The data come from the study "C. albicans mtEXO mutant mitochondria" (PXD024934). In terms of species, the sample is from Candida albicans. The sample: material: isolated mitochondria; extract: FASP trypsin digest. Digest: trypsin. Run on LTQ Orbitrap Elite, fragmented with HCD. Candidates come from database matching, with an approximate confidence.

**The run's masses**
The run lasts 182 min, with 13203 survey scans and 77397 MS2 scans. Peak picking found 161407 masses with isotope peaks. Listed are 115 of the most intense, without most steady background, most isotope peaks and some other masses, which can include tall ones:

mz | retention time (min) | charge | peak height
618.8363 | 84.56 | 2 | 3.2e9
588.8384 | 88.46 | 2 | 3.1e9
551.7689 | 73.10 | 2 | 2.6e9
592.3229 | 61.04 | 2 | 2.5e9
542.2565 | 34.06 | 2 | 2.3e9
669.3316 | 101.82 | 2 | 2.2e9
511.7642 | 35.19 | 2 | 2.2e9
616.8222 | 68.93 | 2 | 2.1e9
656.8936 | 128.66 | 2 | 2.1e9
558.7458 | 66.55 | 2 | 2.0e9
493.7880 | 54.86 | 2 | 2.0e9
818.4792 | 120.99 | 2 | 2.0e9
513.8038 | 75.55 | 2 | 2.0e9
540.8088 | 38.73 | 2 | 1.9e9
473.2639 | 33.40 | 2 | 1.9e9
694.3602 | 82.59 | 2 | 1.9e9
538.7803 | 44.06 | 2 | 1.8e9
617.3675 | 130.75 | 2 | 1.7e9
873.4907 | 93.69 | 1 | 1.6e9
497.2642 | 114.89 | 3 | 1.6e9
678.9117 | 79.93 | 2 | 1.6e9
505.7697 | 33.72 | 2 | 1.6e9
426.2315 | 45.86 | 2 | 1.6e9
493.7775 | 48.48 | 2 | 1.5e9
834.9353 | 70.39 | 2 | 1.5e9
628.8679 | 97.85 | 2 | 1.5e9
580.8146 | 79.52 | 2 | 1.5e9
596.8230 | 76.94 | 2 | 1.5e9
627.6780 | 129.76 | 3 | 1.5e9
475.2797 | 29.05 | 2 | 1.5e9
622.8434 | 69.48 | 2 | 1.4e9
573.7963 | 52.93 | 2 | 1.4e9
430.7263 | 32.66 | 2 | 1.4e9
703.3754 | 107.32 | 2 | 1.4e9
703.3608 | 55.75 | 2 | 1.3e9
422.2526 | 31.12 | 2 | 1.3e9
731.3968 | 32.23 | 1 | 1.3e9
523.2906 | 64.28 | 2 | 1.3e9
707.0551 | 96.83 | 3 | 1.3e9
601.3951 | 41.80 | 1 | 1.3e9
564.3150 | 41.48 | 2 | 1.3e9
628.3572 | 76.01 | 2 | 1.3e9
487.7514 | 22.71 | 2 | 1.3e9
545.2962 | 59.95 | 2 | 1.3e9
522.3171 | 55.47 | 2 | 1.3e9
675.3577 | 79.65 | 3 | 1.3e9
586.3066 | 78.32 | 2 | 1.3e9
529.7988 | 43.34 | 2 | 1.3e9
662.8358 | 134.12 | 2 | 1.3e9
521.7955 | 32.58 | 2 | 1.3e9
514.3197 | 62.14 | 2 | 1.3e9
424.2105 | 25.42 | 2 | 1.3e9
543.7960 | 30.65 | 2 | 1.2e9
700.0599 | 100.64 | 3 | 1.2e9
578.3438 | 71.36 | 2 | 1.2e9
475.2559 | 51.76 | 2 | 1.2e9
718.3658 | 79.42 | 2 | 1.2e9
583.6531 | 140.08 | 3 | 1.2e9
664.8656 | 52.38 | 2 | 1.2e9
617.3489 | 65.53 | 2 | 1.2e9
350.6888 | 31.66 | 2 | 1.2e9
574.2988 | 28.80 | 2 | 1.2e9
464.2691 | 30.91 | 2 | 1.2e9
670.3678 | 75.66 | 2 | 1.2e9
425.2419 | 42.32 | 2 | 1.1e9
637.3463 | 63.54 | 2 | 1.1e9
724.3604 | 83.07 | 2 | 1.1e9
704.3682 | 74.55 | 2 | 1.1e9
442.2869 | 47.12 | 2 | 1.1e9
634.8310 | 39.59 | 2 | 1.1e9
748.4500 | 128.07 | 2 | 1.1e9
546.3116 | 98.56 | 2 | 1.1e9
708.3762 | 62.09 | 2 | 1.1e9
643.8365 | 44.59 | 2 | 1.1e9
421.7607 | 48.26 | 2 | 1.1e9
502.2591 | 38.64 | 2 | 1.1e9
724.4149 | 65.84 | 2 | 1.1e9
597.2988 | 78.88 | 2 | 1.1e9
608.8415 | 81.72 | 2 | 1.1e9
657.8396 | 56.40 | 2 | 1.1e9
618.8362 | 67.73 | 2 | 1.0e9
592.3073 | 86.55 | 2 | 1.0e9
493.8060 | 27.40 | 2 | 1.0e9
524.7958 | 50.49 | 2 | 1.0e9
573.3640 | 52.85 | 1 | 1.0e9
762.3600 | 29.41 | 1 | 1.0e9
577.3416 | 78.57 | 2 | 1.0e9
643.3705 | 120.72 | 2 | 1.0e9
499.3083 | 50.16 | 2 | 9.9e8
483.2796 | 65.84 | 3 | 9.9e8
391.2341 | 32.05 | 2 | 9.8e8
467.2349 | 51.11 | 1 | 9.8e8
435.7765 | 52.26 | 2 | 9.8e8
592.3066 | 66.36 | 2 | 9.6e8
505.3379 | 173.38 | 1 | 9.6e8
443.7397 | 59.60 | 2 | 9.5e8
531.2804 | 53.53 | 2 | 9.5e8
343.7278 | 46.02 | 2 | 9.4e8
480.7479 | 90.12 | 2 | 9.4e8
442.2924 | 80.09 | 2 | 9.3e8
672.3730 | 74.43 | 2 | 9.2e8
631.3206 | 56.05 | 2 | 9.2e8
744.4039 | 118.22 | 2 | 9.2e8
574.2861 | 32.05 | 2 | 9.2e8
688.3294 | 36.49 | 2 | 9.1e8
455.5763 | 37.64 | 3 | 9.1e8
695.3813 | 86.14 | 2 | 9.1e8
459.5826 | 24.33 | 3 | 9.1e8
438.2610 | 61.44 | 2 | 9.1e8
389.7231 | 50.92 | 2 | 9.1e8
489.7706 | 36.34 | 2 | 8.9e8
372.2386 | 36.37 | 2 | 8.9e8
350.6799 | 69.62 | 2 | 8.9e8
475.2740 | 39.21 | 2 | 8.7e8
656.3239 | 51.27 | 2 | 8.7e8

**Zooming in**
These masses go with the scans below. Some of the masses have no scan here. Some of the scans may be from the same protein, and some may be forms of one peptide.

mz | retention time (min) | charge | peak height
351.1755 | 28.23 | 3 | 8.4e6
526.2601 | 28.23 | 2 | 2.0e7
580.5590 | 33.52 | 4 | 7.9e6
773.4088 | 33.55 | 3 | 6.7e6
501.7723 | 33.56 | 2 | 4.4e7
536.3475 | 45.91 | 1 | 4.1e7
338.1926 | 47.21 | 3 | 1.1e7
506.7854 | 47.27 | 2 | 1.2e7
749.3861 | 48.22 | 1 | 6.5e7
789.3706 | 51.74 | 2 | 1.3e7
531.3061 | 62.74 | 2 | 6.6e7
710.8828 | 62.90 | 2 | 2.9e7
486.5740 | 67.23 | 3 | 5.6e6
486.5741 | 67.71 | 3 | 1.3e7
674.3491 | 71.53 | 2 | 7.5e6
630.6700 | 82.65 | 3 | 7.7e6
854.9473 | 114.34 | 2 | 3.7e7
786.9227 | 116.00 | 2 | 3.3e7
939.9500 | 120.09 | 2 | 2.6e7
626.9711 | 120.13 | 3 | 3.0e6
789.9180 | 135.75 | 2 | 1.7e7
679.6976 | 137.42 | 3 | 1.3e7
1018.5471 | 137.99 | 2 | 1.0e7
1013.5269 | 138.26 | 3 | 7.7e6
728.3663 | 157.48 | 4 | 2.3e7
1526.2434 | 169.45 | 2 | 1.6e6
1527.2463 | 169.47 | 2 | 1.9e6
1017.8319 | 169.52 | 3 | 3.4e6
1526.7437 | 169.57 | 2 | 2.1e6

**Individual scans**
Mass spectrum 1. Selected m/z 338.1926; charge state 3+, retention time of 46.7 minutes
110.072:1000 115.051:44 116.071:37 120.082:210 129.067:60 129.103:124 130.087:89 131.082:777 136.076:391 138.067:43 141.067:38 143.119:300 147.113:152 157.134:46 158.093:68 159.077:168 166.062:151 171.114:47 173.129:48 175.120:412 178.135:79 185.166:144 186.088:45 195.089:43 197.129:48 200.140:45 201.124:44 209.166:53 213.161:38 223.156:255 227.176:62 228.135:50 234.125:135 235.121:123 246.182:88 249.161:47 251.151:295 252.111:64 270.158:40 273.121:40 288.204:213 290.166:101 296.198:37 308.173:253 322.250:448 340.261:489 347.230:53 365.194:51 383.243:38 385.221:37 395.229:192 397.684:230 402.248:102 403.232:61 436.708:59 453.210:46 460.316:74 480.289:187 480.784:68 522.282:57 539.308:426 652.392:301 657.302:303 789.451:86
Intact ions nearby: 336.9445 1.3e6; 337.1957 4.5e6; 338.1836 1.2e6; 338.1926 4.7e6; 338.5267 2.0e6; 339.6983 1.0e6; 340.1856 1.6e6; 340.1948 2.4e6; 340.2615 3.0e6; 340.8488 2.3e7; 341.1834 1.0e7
Best hit: LSANFPHVK (99%)
Peak annotations: imm(H) at 110.072, imm(F) at 120.082, y1-H2O at 129.103, y1-NH3 at 130.087, y1 at 147.113, a2 at 173.129, b2 at 201.124, y2 at 246.182, y3 at 383.243
Looks chimeric with: SAGGIGLHIHNIR [z=4] - b2 at 159.077, y1 at 175.120, b4 at 273.121, y2 at 288.204, y3 at 402.248, y4 at 539.308, y5 at 652.392, y6 at 789.451

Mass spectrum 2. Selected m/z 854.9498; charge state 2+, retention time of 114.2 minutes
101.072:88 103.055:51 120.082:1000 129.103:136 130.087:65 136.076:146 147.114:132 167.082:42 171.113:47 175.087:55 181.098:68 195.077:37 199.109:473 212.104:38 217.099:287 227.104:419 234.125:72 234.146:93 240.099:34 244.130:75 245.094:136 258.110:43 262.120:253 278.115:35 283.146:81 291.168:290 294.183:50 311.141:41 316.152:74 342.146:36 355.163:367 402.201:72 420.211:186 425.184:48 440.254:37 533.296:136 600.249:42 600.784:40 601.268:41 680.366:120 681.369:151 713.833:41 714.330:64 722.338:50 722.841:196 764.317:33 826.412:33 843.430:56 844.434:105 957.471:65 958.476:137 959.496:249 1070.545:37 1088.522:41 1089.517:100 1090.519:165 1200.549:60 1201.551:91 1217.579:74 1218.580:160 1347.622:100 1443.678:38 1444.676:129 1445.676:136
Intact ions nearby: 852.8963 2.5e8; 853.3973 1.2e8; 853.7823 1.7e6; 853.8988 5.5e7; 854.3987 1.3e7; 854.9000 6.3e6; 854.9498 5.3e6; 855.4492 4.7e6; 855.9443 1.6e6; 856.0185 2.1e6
Best hit: YFPTIQPTILEDGSK (70%) / YFPTIQPTILDEGSK (20%)
These differ by one swap of neighbours.
Peak annotations, assuming the first: imm(Q) at 101.072, imm(F) at 120.082, y1-H2O at 129.103, y1-NH3 at 130.087, imm(Y) at 136.076, y1 at 147.114, y2 at 234.146, a2 at 283.146, y3 at 291.168, b2 at 311.141, internal-PTIQ at 440.254, y10-NH3 at 1070.545

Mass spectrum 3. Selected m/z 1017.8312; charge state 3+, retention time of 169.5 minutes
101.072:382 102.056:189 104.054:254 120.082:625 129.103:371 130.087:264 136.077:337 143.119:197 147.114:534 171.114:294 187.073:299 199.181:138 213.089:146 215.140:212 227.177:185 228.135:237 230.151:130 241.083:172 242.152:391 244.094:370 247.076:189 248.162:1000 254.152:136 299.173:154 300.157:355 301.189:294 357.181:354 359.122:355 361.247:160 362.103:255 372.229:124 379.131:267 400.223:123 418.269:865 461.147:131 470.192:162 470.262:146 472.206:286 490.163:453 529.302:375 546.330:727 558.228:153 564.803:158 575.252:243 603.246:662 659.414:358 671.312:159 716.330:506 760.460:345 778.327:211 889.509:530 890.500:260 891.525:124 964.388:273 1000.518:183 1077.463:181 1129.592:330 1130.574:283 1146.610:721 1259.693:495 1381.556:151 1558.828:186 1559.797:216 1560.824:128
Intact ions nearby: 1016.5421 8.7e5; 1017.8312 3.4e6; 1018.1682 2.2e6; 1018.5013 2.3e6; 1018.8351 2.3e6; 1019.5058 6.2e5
Best hit: MDDQLIGNC[Carbamidomethyl]EFGLGELLQEETIQGITK (99%)
Peak annotations: imm(Q) at 101.072, imm(E) at 102.056, imm(M) at 104.054, imm(F) at 120.082, y1-H2O at 129.103, y1-NH3 at 130.087, internal-IG-CO at 143.119, y1 at 147.114, internal-IG at 171.114, internal-GE at 187.073, internal-LI-CO at 199.181, internal-TI at 215.140, internal-LI at 227.177, internal-GLG at 228.135, y2-H2O at 230.151, internal-QL at 242.152, internal-DQ at 244.094, b2 at 247.076, y2 at 248.162, internal-IQG at 299.173, internal-LGE at 300.157, internal-DQL at 357.181, internal-DDQ at 359.122, y3 at 361.247, b3 at 362.103, internal-TIQG at 400.223, y4 at 418.269, internal-GNC[Carbamidomethyl]E at 461.147, internal-DQLI at 470.262, internal-DDQL at 472.206, b4 at 490.163, y5-NH3 at 529.302, y5 at 546.330, y10-H2O++ at 564.803, a5 at 575.252, b5 at 603.246, y6 at 659.414, b6 at 716.330, y7 at 760.460, y8 at 889.509, y10-NH3 at 1129.592, y10 at 1146.610, y11 at 1259.693, y14 at 1558.828

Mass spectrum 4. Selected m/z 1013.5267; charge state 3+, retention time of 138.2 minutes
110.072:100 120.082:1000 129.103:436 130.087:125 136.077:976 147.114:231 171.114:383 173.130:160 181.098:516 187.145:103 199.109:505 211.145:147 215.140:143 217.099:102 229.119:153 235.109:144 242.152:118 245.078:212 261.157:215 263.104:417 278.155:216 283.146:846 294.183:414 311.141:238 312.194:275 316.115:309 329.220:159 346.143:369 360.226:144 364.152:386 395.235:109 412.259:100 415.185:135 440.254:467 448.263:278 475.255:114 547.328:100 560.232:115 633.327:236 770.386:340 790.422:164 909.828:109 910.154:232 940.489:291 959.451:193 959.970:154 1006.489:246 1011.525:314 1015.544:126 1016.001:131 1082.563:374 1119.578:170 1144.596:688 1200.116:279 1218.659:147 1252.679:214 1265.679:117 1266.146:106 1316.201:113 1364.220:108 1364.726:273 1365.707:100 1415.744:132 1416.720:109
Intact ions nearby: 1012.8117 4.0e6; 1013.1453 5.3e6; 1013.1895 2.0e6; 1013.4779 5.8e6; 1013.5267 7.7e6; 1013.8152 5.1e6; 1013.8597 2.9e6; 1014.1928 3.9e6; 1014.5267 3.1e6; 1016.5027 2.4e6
Best hit: YFPTIQPTILEDGSKEVITDNEVGIMK picked at isotope +1 (90%)
Peak annotations: imm(F) at 120.082, y1-H2O at 129.103, y1-NH3 at 130.087, imm(Y) at 136.077, y1 at 147.114, y2 at 278.155, a2 at 283.146, internal-PTI-H2O at 294.183, b2 at 311.141, internal-PTI at 312.194, internal-LEDG at 415.185, internal-PTIQ at 440.254, y4 at 448.263, y5 at 547.328, y7 at 790.422, y9 at 1006.489, y10 at 1119.578, y21++ at 1144.596, y22-NH3++ at 1200.116, y11 at 1218.659, y25++ at 1364.220, y25++ 13C at 1364.726

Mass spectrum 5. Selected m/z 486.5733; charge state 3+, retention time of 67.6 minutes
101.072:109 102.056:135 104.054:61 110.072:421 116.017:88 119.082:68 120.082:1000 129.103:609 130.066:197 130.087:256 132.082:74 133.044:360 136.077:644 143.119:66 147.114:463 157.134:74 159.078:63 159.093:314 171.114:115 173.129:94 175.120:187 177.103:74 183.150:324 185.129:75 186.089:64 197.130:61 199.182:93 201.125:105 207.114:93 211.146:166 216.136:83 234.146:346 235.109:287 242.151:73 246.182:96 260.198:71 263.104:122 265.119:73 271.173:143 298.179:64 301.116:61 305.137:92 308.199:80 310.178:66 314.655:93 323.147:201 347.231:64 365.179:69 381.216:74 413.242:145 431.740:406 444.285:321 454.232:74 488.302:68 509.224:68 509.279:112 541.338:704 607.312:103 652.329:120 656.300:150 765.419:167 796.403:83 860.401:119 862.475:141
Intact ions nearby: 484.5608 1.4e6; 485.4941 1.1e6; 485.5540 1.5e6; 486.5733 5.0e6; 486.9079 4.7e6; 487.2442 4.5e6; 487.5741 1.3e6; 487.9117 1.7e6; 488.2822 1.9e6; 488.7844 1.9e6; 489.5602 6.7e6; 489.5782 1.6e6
Best hit: GQHWFTC[Carbamidomethyl]PPISK (99%)
Peak annotations: imm(Q) at 101.072, imm(H) at 110.072, imm(F) at 120.082, y1-H2O at 129.103, y1-NH3 at 130.087, imm(C(cam)) at 133.044, y1 at 147.114, imm(W) at 159.093, internal-IS-CO at 173.129, internal-PI-CO at 183.150, b2 at 186.089, internal-IS at 201.125, internal-PI at 211.146, y2-H2O at 216.136, y2 at 234.146, y5++ at 271.173, internal-PIS at 298.179, b3-H2O at 305.137, internal-PPI at 308.199, b3 at 323.147, y3 at 347.231, y4 at 444.285, b4 at 509.224, y5 at 541.338, b5 at 656.300

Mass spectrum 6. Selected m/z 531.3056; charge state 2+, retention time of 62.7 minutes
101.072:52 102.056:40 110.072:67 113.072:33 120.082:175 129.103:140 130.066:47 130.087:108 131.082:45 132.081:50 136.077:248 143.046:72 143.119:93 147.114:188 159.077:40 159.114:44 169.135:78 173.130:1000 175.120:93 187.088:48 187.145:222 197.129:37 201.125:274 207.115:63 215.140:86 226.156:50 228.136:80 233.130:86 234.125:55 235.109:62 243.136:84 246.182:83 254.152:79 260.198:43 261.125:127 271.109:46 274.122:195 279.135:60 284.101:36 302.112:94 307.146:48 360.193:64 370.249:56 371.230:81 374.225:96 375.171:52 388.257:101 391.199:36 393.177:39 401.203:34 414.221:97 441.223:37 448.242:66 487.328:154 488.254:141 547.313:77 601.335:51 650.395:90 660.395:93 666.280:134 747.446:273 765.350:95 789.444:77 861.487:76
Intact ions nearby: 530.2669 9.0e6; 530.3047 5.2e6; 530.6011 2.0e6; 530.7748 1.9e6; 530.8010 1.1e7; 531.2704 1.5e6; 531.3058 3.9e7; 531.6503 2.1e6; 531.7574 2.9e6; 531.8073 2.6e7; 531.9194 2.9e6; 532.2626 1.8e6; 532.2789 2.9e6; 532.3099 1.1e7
Best hit: SLNPYVQIK (99%)
Peak annotations: imm(Q) at 101.072, y1-H2O at 129.103, y1-NH3 at 130.087, imm(Y) at 136.077, y1 at 147.114, a2 at 173.130, b2 at 201.125, internal-LN at 228.136, internal-PY-CO at 233.130, y2 at 260.198, internal-PY at 261.125, internal-PYV at 360.193, y3-H2O at 370.249, y3-NH3 at 371.230, y6++ at 374.225, internal-NPY at 375.171, y3 at 388.257, internal-YVQ at 391.199, y4 at 487.328, internal-LNPY at 488.254, internal-PYVQI at 601.335, y5 at 650.395, y6 at 747.446, y7 at 861.487

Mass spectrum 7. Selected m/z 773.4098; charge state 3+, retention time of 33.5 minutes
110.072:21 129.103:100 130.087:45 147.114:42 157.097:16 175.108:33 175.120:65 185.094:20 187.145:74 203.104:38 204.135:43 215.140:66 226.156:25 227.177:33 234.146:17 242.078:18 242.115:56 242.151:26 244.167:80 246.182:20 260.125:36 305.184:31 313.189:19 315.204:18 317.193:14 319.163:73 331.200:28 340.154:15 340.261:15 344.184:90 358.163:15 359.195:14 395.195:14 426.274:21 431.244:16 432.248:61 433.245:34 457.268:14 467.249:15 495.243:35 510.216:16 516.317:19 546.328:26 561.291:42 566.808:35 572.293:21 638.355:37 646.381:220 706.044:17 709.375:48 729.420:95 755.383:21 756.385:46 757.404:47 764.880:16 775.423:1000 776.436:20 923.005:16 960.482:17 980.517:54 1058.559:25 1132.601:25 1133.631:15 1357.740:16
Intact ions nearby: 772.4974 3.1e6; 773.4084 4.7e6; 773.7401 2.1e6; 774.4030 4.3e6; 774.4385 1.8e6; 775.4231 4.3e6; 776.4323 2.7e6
Best hit: TTGVN[Deamidated]GSTNKPKPPTQAPPEAPK (95%)
Peak annotations: y1-H2O at 129.103, y1-NH3 at 130.087, y1 at 147.114, a2 at 175.108, b2-H2O at 185.094, b2 at 203.104, y2-H2O at 226.156, b3-H2O at 242.115, y2 at 244.167, b3 at 260.125, y3 at 315.204, a4 at 331.200, b4 at 359.195, y11++ at 566.808, y6 at 638.355, y21+++ at 706.044, y18++ at 923.005, y19++ at 980.517, y21++ at 1058.559, y11 at 1132.601

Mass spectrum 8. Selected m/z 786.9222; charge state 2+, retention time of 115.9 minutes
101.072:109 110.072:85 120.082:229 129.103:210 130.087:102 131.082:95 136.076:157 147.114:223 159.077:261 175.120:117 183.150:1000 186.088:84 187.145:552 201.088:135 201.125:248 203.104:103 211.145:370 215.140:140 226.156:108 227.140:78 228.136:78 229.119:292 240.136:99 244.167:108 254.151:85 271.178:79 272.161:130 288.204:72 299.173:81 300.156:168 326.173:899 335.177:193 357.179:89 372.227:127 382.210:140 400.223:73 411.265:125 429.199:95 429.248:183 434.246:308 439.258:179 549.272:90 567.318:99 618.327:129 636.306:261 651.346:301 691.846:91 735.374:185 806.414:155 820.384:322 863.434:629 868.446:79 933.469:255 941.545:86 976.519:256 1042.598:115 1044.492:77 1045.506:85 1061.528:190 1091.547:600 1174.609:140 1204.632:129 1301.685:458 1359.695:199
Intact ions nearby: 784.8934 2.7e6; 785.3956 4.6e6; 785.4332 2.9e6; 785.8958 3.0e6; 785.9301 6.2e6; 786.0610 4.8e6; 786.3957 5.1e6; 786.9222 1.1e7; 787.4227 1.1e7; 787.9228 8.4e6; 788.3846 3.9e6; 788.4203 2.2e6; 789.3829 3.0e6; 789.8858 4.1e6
Best hit: SAIPIDLGAVSDVGMK (99%)
Peak annotations: y1-H2O at 129.103, y1-NH3 at 130.087, a2 at 131.082, y1 at 147.114, b2 at 159.077, internal-GAV at 228.136, a3 at 244.167, b3-H2O at 254.151, b3 at 272.161, internal-PID at 326.173, y3 at 335.177, internal-DLGA at 357.179, y4 at 434.246, internal-IPID at 439.258, y5 at 549.272, internal-PIDLGA at 567.318, y6 at 636.306, y13++ at 651.346, y7 at 735.374, y8 at 806.414, y9 at 863.434, y10 at 976.519, y11 at 1091.547, y12 at 1204.632, y13 at 1301.685
Looks chimeric with: TIGGALQISDNSELR [z=2] - y1 at 175.120, b2 at 215.140, y2 at 288.204, b5 at 400.223, y5 at 618.327, y7 at 820.384, y8 at 933.469, y9 at 1061.528, y10 at 1174.609, y13 at 1359.695

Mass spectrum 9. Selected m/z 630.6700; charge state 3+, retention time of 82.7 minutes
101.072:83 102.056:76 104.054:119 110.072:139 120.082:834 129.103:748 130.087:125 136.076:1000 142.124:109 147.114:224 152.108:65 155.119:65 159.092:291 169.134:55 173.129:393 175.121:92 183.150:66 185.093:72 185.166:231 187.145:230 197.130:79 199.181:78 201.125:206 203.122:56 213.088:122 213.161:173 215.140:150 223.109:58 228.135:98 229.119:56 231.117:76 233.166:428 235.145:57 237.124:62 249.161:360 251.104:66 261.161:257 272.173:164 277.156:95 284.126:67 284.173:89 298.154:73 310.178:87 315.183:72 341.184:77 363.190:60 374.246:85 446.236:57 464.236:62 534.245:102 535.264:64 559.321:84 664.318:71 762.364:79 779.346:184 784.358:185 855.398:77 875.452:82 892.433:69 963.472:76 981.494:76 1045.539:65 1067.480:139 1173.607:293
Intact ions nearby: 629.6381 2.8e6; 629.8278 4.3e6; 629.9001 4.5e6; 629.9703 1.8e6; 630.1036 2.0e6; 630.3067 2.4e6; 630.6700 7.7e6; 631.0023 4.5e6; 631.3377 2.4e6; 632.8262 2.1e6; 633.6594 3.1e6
Best hit: LTTSWKPLAIDEATSEK (99%)
Peak annotations: imm(E) at 102.056, y1-H2O at 129.103, y1-NH3 at 130.087, y1 at 147.114, imm(W) at 159.092, a2 at 187.145, b2-H2O at 197.130, b2 at 215.140, y3 at 363.190, y4 at 464.236, y6 at 664.318, y7 at 779.346, y8 at 892.433, y9 at 963.472, y11 at 1173.607
Looks chimeric with: FILVMTDPDAPSNSDHK [z=3] - b2 at 261.161, y2 at 284.173, b3 at 374.246, y7 at 784.358, y8 at 855.398, y10 at 1067.480

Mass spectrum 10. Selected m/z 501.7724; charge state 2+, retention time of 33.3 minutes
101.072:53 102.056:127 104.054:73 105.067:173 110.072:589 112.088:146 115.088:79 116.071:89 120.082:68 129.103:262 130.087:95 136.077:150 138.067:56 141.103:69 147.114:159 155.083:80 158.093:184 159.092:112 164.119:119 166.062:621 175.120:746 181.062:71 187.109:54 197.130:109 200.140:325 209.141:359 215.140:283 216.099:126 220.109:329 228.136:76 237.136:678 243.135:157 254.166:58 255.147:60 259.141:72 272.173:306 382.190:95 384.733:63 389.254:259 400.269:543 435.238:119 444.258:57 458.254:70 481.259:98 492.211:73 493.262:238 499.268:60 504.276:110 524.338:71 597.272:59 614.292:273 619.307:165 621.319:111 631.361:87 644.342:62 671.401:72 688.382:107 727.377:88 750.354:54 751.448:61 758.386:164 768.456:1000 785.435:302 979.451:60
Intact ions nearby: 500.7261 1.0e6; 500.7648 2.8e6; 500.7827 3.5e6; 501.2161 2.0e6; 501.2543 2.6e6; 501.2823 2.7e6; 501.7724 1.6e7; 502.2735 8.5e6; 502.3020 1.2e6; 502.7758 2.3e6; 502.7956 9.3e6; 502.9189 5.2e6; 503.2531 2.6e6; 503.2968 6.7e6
Best hit: NIRDDLTR (99%)
Peak annotations: imm(R-NH3) at 112.088, y1-NH3 at 158.093, y1 at 175.120, a2 at 200.140, b2 at 228.136, y2-NH3 at 259.141, y3 at 389.254, b4-H2O at 481.259, p-NH3++ at 493.262, b4 at 499.268, y4 at 504.276, b5-NH3 at 597.272, b5 at 614.292, y5 at 619.307, b6 at 727.377, y6-NH3 at 758.386

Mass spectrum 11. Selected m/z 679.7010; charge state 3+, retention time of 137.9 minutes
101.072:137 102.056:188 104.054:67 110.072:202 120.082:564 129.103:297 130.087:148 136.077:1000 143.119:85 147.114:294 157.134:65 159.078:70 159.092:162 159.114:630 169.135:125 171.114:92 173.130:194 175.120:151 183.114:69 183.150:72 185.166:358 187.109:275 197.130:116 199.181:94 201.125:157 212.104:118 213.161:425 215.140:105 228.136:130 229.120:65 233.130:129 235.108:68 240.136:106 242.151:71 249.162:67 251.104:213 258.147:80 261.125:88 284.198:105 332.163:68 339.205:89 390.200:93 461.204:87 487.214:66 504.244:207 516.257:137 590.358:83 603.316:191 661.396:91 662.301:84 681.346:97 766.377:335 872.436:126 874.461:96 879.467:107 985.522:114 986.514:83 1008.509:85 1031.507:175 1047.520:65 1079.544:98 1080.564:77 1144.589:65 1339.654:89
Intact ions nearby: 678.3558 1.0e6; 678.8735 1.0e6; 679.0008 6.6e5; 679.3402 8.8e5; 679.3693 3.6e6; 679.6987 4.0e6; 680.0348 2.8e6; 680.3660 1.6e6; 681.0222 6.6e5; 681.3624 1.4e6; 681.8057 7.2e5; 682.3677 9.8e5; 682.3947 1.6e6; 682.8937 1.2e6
Best hit: SVIGLLNPYAEIYVNNEK picked at isotope +1 (98%)
Peak annotations: imm(E) at 102.056, y1-H2O at 129.103, y1-NH3 at 130.087, imm(Y) at 136.077, y1 at 147.114, a2 at 159.114, b2 at 187.109, y2-H2O at 258.147, internal-IGL at 284.198, internal-PYA at 332.163, b4-H2O at 339.205, y3 at 390.200, internal-PYAE at 461.204, y4-NH3 at 487.214, y4 at 504.244, y5 at 603.316, y6 at 766.377, y7 at 879.467, y8 at 1008.509, y9 at 1079.544, y11 at 1339.654

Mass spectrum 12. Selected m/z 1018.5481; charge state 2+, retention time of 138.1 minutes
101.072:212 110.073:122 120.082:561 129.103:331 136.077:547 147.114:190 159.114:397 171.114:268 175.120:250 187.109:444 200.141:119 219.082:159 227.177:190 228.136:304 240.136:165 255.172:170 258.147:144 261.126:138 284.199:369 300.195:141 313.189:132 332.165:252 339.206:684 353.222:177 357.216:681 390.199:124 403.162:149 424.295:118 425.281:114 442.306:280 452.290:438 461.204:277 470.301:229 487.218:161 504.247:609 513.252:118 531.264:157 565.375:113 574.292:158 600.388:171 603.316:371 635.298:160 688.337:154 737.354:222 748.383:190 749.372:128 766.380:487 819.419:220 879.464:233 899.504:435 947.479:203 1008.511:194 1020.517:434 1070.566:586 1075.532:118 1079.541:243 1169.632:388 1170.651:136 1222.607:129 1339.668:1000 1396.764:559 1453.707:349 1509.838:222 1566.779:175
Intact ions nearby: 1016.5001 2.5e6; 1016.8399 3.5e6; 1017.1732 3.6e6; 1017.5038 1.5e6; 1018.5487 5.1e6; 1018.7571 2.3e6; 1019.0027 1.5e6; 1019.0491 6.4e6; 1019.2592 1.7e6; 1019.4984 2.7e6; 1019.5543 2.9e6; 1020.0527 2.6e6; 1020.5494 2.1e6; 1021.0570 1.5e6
Best hit: SVIGLLNPYAEIYVNNEK (99%)
Peak annotations: y1-H2O at 129.103, imm(Y) at 136.077, y1 at 147.114, a2 at 159.114, internal-IG at 171.114, b2 at 187.109, internal-LN-CO at 200.141, internal-LL at 227.177, internal-LN at 228.136, y2-H2O at 258.147, internal-PY at 261.126, internal-IGL at 284.199, b3 at 300.195, internal-PYA at 332.165, b4-H2O at 339.206, b4 at 357.216, y3 at 390.199, a5 at 442.306, b5-H2O at 452.290, internal-PYAE at 461.204, b5 at 470.301, y4-NH3 at 487.218, y4 at 504.247, y9-H2O++ at 531.264, b6-H2O at 565.375, internal-PYAEI at 574.292, y5 at 603.316, internal-PYAEIY at 737.354, y6 at 766.380, y7 at 879.464, y8 at 1008.511, y9 at 1079.541, y11 at 1339.668, y12 at 1453.707, y13 at 1566.779

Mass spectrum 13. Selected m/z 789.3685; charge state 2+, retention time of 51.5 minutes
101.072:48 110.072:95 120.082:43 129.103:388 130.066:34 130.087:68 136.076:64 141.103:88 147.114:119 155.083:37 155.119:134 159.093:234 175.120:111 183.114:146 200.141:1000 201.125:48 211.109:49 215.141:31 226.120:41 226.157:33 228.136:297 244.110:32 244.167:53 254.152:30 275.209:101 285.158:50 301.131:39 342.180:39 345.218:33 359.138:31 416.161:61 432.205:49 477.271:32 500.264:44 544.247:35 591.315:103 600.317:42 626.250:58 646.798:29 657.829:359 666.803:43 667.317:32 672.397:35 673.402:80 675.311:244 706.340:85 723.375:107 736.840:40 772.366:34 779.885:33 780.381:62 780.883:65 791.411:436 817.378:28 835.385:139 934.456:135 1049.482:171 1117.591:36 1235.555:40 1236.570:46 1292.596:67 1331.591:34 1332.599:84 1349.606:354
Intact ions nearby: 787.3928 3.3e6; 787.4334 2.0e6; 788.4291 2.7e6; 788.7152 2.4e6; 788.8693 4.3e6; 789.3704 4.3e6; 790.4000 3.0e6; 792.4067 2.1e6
Best hit: NIGGWDVEDNSDKK picked at isotope +1 (99%)
Peak annotations: y1-H2O at 129.103, y1-NH3 at 130.087, y1 at 147.114, imm(W) at 159.093, a2 at 200.141, b2-NH3 at 211.109, b2 at 228.136, internal-GW at 244.110, y2 at 275.209, b3 at 285.158, internal-GGW at 301.131, b4 at 342.180, internal-GWD at 359.138, internal-GGWD at 416.161, y4 at 477.271, y5 at 591.315, y11++ at 646.798, y12++ at 675.311, y6 at 706.340, y7-H2O at 817.378, y7 at 835.385, y8 at 934.456, y9 at 1049.482, y10 at 1235.555, y11 at 1292.596, y12-H2O at 1331.591, y12-H2O 13C at 1332.599, y12 at 1349.606

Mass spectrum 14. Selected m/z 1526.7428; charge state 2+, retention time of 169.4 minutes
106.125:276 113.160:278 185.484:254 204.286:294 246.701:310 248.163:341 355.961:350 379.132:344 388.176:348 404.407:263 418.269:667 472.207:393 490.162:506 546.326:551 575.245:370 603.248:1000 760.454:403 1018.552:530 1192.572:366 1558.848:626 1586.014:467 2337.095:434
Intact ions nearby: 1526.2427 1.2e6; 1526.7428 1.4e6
Best hit: MDDQLIGNC[Carbamidomethyl]EFGLGELLQEETIQGITK picked at isotope +1 (80%) / MDDQLIGN[Deamidated]C[Carbamidomethyl]EFGLGELLQEETIQGITK (5%)
Either deamidation, or the instrument picked a heavier isotope.
Peak annotations, assuming the first: y2 at 248.163, y4 at 418.269, internal-DDQL at 472.207, b4 at 490.162, y5 at 546.326, b5 at 603.248, y7 at 760.454, y9 at 1018.552, y14 at 1558.848

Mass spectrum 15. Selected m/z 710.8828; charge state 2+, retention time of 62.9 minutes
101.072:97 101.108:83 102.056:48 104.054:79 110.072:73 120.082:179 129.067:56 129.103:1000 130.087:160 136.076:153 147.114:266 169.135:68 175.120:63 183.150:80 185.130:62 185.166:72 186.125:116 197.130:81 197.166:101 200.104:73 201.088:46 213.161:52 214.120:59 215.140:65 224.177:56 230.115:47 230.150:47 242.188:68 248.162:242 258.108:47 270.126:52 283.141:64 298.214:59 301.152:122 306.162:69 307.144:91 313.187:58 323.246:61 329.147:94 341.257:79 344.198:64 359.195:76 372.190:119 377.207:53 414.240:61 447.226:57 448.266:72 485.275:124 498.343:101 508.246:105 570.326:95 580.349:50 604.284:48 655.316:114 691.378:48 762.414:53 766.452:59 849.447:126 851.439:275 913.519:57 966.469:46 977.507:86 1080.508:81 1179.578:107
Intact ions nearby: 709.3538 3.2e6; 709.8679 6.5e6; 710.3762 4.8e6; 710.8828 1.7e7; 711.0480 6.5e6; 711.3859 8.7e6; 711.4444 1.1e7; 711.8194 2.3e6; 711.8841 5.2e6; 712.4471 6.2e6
Best hit: KLVNDPVFMETK (99%)
Peak annotations: a1 at 101.108, imm(E) at 102.056, imm(M) at 104.054, imm(F) at 120.082, y1-H2O at 129.103, y1-NH3 at 130.087, y1 at 147.114, b2-H2O at 224.177, y2-H2O at 230.150, b2 at 242.188, y2 at 248.162, b3-H2O at 323.246, b3 at 341.257, internal-PVF at 344.198, y3-H2O at 359.195, y3 at 377.207, y4 at 508.246, b5 at 570.326, internal-PVFME at 604.284, y5 at 655.316, b7 at 766.452, y7 at 851.439, b8 at 913.519, y8 at 966.469, y9 at 1080.508, y10 at 1179.578
Looks chimeric with: AGAELQSATSAAVSR [z=2] - b2 at 129.067, y1 at 175.120, b3 at 200.104, b4 at 329.147, y7 at 691.378, y8 at 762.414, y9 at 849.447, y10 at 977.507

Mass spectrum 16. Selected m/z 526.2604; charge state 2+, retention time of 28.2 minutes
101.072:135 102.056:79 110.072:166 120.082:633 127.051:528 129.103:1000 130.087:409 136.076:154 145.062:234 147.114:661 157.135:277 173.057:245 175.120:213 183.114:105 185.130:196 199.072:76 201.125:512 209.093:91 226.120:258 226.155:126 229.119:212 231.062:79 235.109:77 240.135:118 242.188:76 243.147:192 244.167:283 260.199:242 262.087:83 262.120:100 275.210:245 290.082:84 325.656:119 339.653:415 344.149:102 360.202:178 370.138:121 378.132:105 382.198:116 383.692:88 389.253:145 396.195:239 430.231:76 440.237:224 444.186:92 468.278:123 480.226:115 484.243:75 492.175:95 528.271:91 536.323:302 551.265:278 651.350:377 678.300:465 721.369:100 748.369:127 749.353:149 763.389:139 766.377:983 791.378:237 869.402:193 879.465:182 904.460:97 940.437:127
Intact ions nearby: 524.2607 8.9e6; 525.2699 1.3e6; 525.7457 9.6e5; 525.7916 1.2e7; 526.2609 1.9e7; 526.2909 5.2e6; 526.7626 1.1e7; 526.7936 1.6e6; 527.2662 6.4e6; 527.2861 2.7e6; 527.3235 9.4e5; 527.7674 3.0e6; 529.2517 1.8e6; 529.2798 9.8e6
Best hit: GDIDDFNKK (99%)
Peak annotations: imm(F) at 120.082, y1-H2O at 129.103, y1-NH3 at 130.087, a2 at 145.062, y1 at 147.114, b2 at 173.057, y2 at 275.210, internal-DID at 344.149, internal-DDF at 378.132, y6++ at 383.692, y3 at 389.253, y7++ at 440.237, internal-DDFN at 492.175, y4 at 536.323, y5 at 651.350, y6-H2O at 748.369, y6-NH3 at 749.353, y6 at 766.377, y7 at 879.465

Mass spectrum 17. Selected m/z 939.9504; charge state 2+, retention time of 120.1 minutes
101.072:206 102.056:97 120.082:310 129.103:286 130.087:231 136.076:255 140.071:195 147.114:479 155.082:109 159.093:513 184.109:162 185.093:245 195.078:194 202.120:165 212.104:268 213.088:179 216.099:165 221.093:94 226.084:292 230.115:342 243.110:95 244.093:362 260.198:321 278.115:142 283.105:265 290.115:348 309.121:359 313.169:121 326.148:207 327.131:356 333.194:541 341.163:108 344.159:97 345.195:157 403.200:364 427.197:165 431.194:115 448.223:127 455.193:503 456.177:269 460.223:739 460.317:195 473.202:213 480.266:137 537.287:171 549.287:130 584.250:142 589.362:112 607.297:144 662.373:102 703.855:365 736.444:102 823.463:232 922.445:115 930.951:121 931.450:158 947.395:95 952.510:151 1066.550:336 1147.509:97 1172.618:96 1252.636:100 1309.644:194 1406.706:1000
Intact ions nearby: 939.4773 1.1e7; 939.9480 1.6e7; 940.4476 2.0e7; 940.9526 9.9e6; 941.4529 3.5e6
Best hit: QTNEPGWNESFESLIK (99%)
Peak annotations: a1 at 101.072, imm(E) at 102.056, imm(F) at 120.082, y1-H2O at 129.103, y1-NH3 at 130.087, y1 at 147.114, internal-PG at 155.082, imm(W) at 159.093, a2 at 202.120, b2-H2O at 212.104, b2-NH3 at 213.088, internal-TN at 216.099, internal-NE-H2O at 226.084, b2 at 230.115, internal-NE at 244.093, y2 at 260.198, b3-H2O at 326.148, b3-NH3 at 327.131, internal-PGW at 341.163, b3 at 344.159, b4-H2O at 455.193, b4-NH3 at 456.177, y4 at 460.317, b4 at 473.202, internal-PGWNE at 584.250, y5 at 589.362, y12++ at 703.855, y7 at 823.463, p-H2O++ at 930.951, p-H2O++ 13C at 931.450, y8 at 952.510, y9 at 1066.550, y10 at 1252.636, y11 at 1309.644, y12 at 1406.706

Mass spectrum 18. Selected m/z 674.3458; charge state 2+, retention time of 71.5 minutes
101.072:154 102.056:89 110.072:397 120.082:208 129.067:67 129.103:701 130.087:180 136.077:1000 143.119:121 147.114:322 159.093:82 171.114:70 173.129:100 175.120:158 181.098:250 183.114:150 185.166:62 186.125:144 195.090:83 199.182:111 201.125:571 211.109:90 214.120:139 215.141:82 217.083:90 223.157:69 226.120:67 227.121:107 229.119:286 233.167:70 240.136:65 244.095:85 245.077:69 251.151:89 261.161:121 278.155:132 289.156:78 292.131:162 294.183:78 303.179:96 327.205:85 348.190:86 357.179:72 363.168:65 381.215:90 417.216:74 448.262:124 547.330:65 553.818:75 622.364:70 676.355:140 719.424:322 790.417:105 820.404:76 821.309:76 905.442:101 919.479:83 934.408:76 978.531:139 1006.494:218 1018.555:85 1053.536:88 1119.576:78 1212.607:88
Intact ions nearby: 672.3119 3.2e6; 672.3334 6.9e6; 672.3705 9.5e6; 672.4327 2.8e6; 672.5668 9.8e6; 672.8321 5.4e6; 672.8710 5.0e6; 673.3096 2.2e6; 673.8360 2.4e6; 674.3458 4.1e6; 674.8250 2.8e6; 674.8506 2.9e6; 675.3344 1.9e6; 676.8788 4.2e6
Best hit: EVITDNEVGIMK (99%)
Peak annotations: a1 at 102.056, y1-H2O at 129.103, y1-NH3 at 130.087, y1 at 147.114, a2 at 201.125, b2-H2O at 211.109, b2 at 229.119, y2 at 278.155, y4 at 448.262, y5 at 547.330, y7 at 790.417, y8 at 905.442, y9 at 1006.494, y10 at 1119.576

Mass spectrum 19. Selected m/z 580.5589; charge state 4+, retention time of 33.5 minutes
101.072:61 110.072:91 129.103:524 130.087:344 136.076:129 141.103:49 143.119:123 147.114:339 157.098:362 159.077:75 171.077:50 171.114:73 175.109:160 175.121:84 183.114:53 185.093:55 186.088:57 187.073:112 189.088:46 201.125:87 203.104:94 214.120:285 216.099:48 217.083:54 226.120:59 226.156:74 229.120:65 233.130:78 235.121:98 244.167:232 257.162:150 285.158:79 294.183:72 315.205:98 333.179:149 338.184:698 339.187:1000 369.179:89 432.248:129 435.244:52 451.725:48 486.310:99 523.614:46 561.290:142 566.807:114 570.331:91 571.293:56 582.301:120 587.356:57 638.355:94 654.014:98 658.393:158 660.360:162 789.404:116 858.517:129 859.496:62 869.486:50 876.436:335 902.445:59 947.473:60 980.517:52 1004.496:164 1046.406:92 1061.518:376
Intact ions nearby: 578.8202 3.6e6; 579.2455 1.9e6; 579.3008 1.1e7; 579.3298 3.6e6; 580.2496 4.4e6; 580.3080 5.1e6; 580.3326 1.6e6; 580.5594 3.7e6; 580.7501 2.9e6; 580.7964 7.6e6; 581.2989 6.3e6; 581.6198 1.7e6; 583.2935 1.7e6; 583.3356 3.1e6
Best hit: TTGVN[Deamidated]GSTNKPKPPTQAPPEAPK picked at isotope +1 (75%) / TTGVNGSTN[Deamidated]KPKPPTQAPPEAPK picked at isotope +1 (15%)
Peak annotations, assuming the first: imm(Q) at 101.072, y1-H2O at 129.103, y1-NH3 at 130.087, y1 at 147.114, a2 at 175.109, b2-H2O at 185.093, b2 at 203.104, y2-H2O at 226.156, y2 at 244.167, y3 at 315.205, y11++ at 566.807, y6 at 638.355, y19+++ at 654.014, y19++ at 980.517

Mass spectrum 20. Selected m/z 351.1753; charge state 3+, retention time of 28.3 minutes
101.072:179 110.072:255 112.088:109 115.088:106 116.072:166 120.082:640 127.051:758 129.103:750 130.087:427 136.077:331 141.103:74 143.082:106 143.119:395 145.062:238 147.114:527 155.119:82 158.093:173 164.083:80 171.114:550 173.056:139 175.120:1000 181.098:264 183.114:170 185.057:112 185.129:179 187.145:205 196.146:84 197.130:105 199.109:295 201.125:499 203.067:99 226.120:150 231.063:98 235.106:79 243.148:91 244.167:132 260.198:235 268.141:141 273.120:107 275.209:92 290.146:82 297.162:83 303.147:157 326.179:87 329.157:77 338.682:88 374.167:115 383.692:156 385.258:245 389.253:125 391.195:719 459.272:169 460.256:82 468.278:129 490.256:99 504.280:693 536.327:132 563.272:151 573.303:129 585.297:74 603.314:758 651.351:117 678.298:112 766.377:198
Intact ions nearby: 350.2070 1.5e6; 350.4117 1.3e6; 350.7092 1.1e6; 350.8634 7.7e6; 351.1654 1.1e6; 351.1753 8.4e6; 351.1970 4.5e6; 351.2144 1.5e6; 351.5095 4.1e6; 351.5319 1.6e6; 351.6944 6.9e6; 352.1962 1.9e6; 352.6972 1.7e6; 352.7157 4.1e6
Same neutral mass as scan 16, at another charge and at about the same time. Recurring here: that scan's b2, y1, y2, y3, y4, y5, y6 and y6++.
Best hit: GDIDDFNKK (99%)
Peak annotations: imm(F) at 120.082, y1-H2O at 129.103, y1-NH3 at 130.087, a2 at 145.062, y1 at 147.114, b2 at 173.056, y2 at 275.209, y5++ at 326.179, y6++ at 383.692, y3 at 389.253, y4 at 536.327, y5 at 651.351, y6 at 766.377

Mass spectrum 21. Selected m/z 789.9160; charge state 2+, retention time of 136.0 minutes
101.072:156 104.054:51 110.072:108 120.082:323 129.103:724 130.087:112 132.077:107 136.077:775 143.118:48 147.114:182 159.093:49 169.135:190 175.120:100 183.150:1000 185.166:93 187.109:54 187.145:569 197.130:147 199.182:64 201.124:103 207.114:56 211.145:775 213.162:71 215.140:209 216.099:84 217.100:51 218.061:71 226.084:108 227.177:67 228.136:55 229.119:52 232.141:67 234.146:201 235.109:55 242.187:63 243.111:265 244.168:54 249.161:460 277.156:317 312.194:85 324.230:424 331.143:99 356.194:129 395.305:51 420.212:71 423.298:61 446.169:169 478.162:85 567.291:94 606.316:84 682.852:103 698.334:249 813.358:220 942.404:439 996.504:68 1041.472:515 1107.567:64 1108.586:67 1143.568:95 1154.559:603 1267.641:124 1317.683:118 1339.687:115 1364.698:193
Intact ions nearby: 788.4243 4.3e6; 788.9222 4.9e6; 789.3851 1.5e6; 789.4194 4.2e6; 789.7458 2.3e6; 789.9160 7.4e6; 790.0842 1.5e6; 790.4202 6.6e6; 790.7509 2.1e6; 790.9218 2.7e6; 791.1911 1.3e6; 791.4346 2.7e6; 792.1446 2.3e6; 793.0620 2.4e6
Best hit: TLPILVEDMSFTGR (99%)
Peak annotations: imm(M) at 104.054, imm(F) at 120.082, y1 at 175.120, a2 at 187.145, b2-H2O at 197.130, b2 at 215.140, y2 at 232.141, b3 at 312.194, internal-LPI at 324.230, internal-PILV at 423.298, y5 at 567.291, y12++ at 682.852, y6 at 698.334, y7 at 813.358, y8 at 942.404, y9 at 1041.472, y10 at 1154.559, y11 at 1267.641, y12 at 1364.698

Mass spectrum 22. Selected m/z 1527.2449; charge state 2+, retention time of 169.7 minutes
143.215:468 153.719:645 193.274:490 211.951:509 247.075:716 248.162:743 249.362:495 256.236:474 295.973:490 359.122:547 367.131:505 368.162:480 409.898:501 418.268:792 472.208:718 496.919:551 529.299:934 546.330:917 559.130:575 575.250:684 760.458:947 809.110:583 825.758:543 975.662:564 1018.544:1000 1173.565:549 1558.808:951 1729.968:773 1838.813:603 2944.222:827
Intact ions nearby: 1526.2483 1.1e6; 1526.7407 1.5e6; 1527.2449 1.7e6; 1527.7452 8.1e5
Best hit: MDDQLIGNC[Carbamidomethyl]EFGLGELLQEETIQGITK picked at isotope +2 (80%) / MDDQLIGN[Deamidated]C[Carbamidomethyl]EFGLGELLQEETIQGITK picked at isotope +1 (5%)
Either deamidation, or the instrument picked a heavier isotope.
Peak annotations, assuming the first: b2 at 247.075, y2 at 248.162, internal-DDQ at 359.122, y4 at 418.268, internal-DDQL at 472.208, y5-NH3 at 529.299, y5 at 546.330, y7 at 760.458, y9 at 1018.544

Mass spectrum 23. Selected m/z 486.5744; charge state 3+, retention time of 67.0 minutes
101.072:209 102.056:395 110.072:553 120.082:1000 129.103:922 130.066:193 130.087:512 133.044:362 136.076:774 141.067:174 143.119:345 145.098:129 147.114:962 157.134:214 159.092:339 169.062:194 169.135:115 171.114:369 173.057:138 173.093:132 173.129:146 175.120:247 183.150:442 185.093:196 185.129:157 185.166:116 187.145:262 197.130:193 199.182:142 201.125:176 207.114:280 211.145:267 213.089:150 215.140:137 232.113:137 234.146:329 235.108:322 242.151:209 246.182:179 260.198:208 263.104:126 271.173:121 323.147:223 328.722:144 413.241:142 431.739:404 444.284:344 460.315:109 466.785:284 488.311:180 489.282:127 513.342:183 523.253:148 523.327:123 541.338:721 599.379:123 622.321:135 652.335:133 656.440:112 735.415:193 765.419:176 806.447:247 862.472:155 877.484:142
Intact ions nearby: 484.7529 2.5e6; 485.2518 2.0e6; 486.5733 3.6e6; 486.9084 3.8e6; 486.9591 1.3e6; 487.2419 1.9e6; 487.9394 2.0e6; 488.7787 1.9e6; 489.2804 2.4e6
The same precursor as scan 5. Recurring here: that scan's b3, y1, y2, y4, y5 and y5++.
Best hit: GQHWFTC[Carbamidomethyl]PPISK (90%)
Peak annotations: imm(Q) at 101.072, imm(H) at 110.072, imm(F) at 120.082, y1-H2O at 129.103, y1-NH3 at 130.087, imm(C(cam)) at 133.044, y1 at 147.114, imm(W) at 159.092, b2-NH3 at 169.062, y2 at 234.146, y5++ at 271.173, b3 at 323.147, y4 at 444.284, y5-H2O at 523.327, y5 at 541.338

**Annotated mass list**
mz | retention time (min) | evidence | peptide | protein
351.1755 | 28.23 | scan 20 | GDIDDFNKK | RPL6B
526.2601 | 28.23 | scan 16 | GDIDDFNKK | RPL6B
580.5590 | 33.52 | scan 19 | TTGVN[Deamidated]GSTNKPKPPTQAPPEAPK picked at isotope +1 (uncertain) | a variant or close relative of RPL6B
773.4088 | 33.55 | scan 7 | TTGVN[Deamidated]GSTNKPKPPTQAPPEAPK | a variant or close relative of RPL6B
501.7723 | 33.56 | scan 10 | NIRDDLTR | RPL6B
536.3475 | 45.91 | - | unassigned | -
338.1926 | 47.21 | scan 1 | LSANFPHVK | RPL6B
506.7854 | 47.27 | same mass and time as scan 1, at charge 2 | LSANFPHVK | RPL6B
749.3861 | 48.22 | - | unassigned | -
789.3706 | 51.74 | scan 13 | NIGGWDVEDNSDKK picked at isotope +1 | RPL6B
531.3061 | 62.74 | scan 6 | SLNPYVQIK | RPL6B
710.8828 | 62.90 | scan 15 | KLVNDPVFMETK | RPL6B
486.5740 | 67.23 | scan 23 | GQHWFTC[Carbamidomethyl]PPISK | RPL6B
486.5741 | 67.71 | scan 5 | GQHWFTC[Carbamidomethyl]PPISK | RPL6B
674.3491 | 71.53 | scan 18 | EVITDNEVGIMK | RPL6B
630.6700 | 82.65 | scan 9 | LTTSWKPLAIDEATSEK | RPL6B
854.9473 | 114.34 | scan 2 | YFPTIQPTILEDGSK (uncertain) | RPL6B, if the peptide is right
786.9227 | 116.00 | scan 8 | SAIPIDLGAVSDVGMK | a variant or close relative of RPL6B
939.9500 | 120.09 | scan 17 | QTNEPGWNESFESLIK | RPL6B
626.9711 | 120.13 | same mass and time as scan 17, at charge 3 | QTNEPGWNESFESLIK | RPL6B
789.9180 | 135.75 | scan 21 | TLPILVEDMSFTGR | RPL6B
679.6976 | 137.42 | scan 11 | SVIGLLNPYAEIYVNNEK picked at isotope +1 | RPL6B
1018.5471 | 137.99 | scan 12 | SVIGLLNPYAEIYVNNEK | RPL6B
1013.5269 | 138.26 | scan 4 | YFPTIQPTILEDGSKEVITDNEVGIMK picked at isotope +1 | RPL6B
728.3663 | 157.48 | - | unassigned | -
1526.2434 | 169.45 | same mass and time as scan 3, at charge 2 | MDDQLIGNC[Carbamidomethyl]EFGLGELLQEETIQGITK | RPL6B
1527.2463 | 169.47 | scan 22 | MDDQLIGNC[Carbamidomethyl]EFGLGELLQEETIQGITK picked at isotope +2 (uncertain) | RPL6B
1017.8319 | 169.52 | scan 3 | MDDQLIGNC[Carbamidomethyl]EFGLGELLQEETIQGITK | RPL6B
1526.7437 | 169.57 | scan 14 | MDDQLIGNC[Carbamidomethyl]EFGLGELLQEETIQGITK picked at isotope +1 (uncertain) | RPL6B

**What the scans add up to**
- Scans 1, 3, 4, 5, 6, 7, 8, 9, 10, 11, 12, 13, 14, 15, 16, 17, 18, 19, 20, 21, 22 and 23: 16 peptides of 60S ribosomal protein L6 (RPL6B, A0A8H6C0P1) or of its close relatives. Scan 2 may belong here too.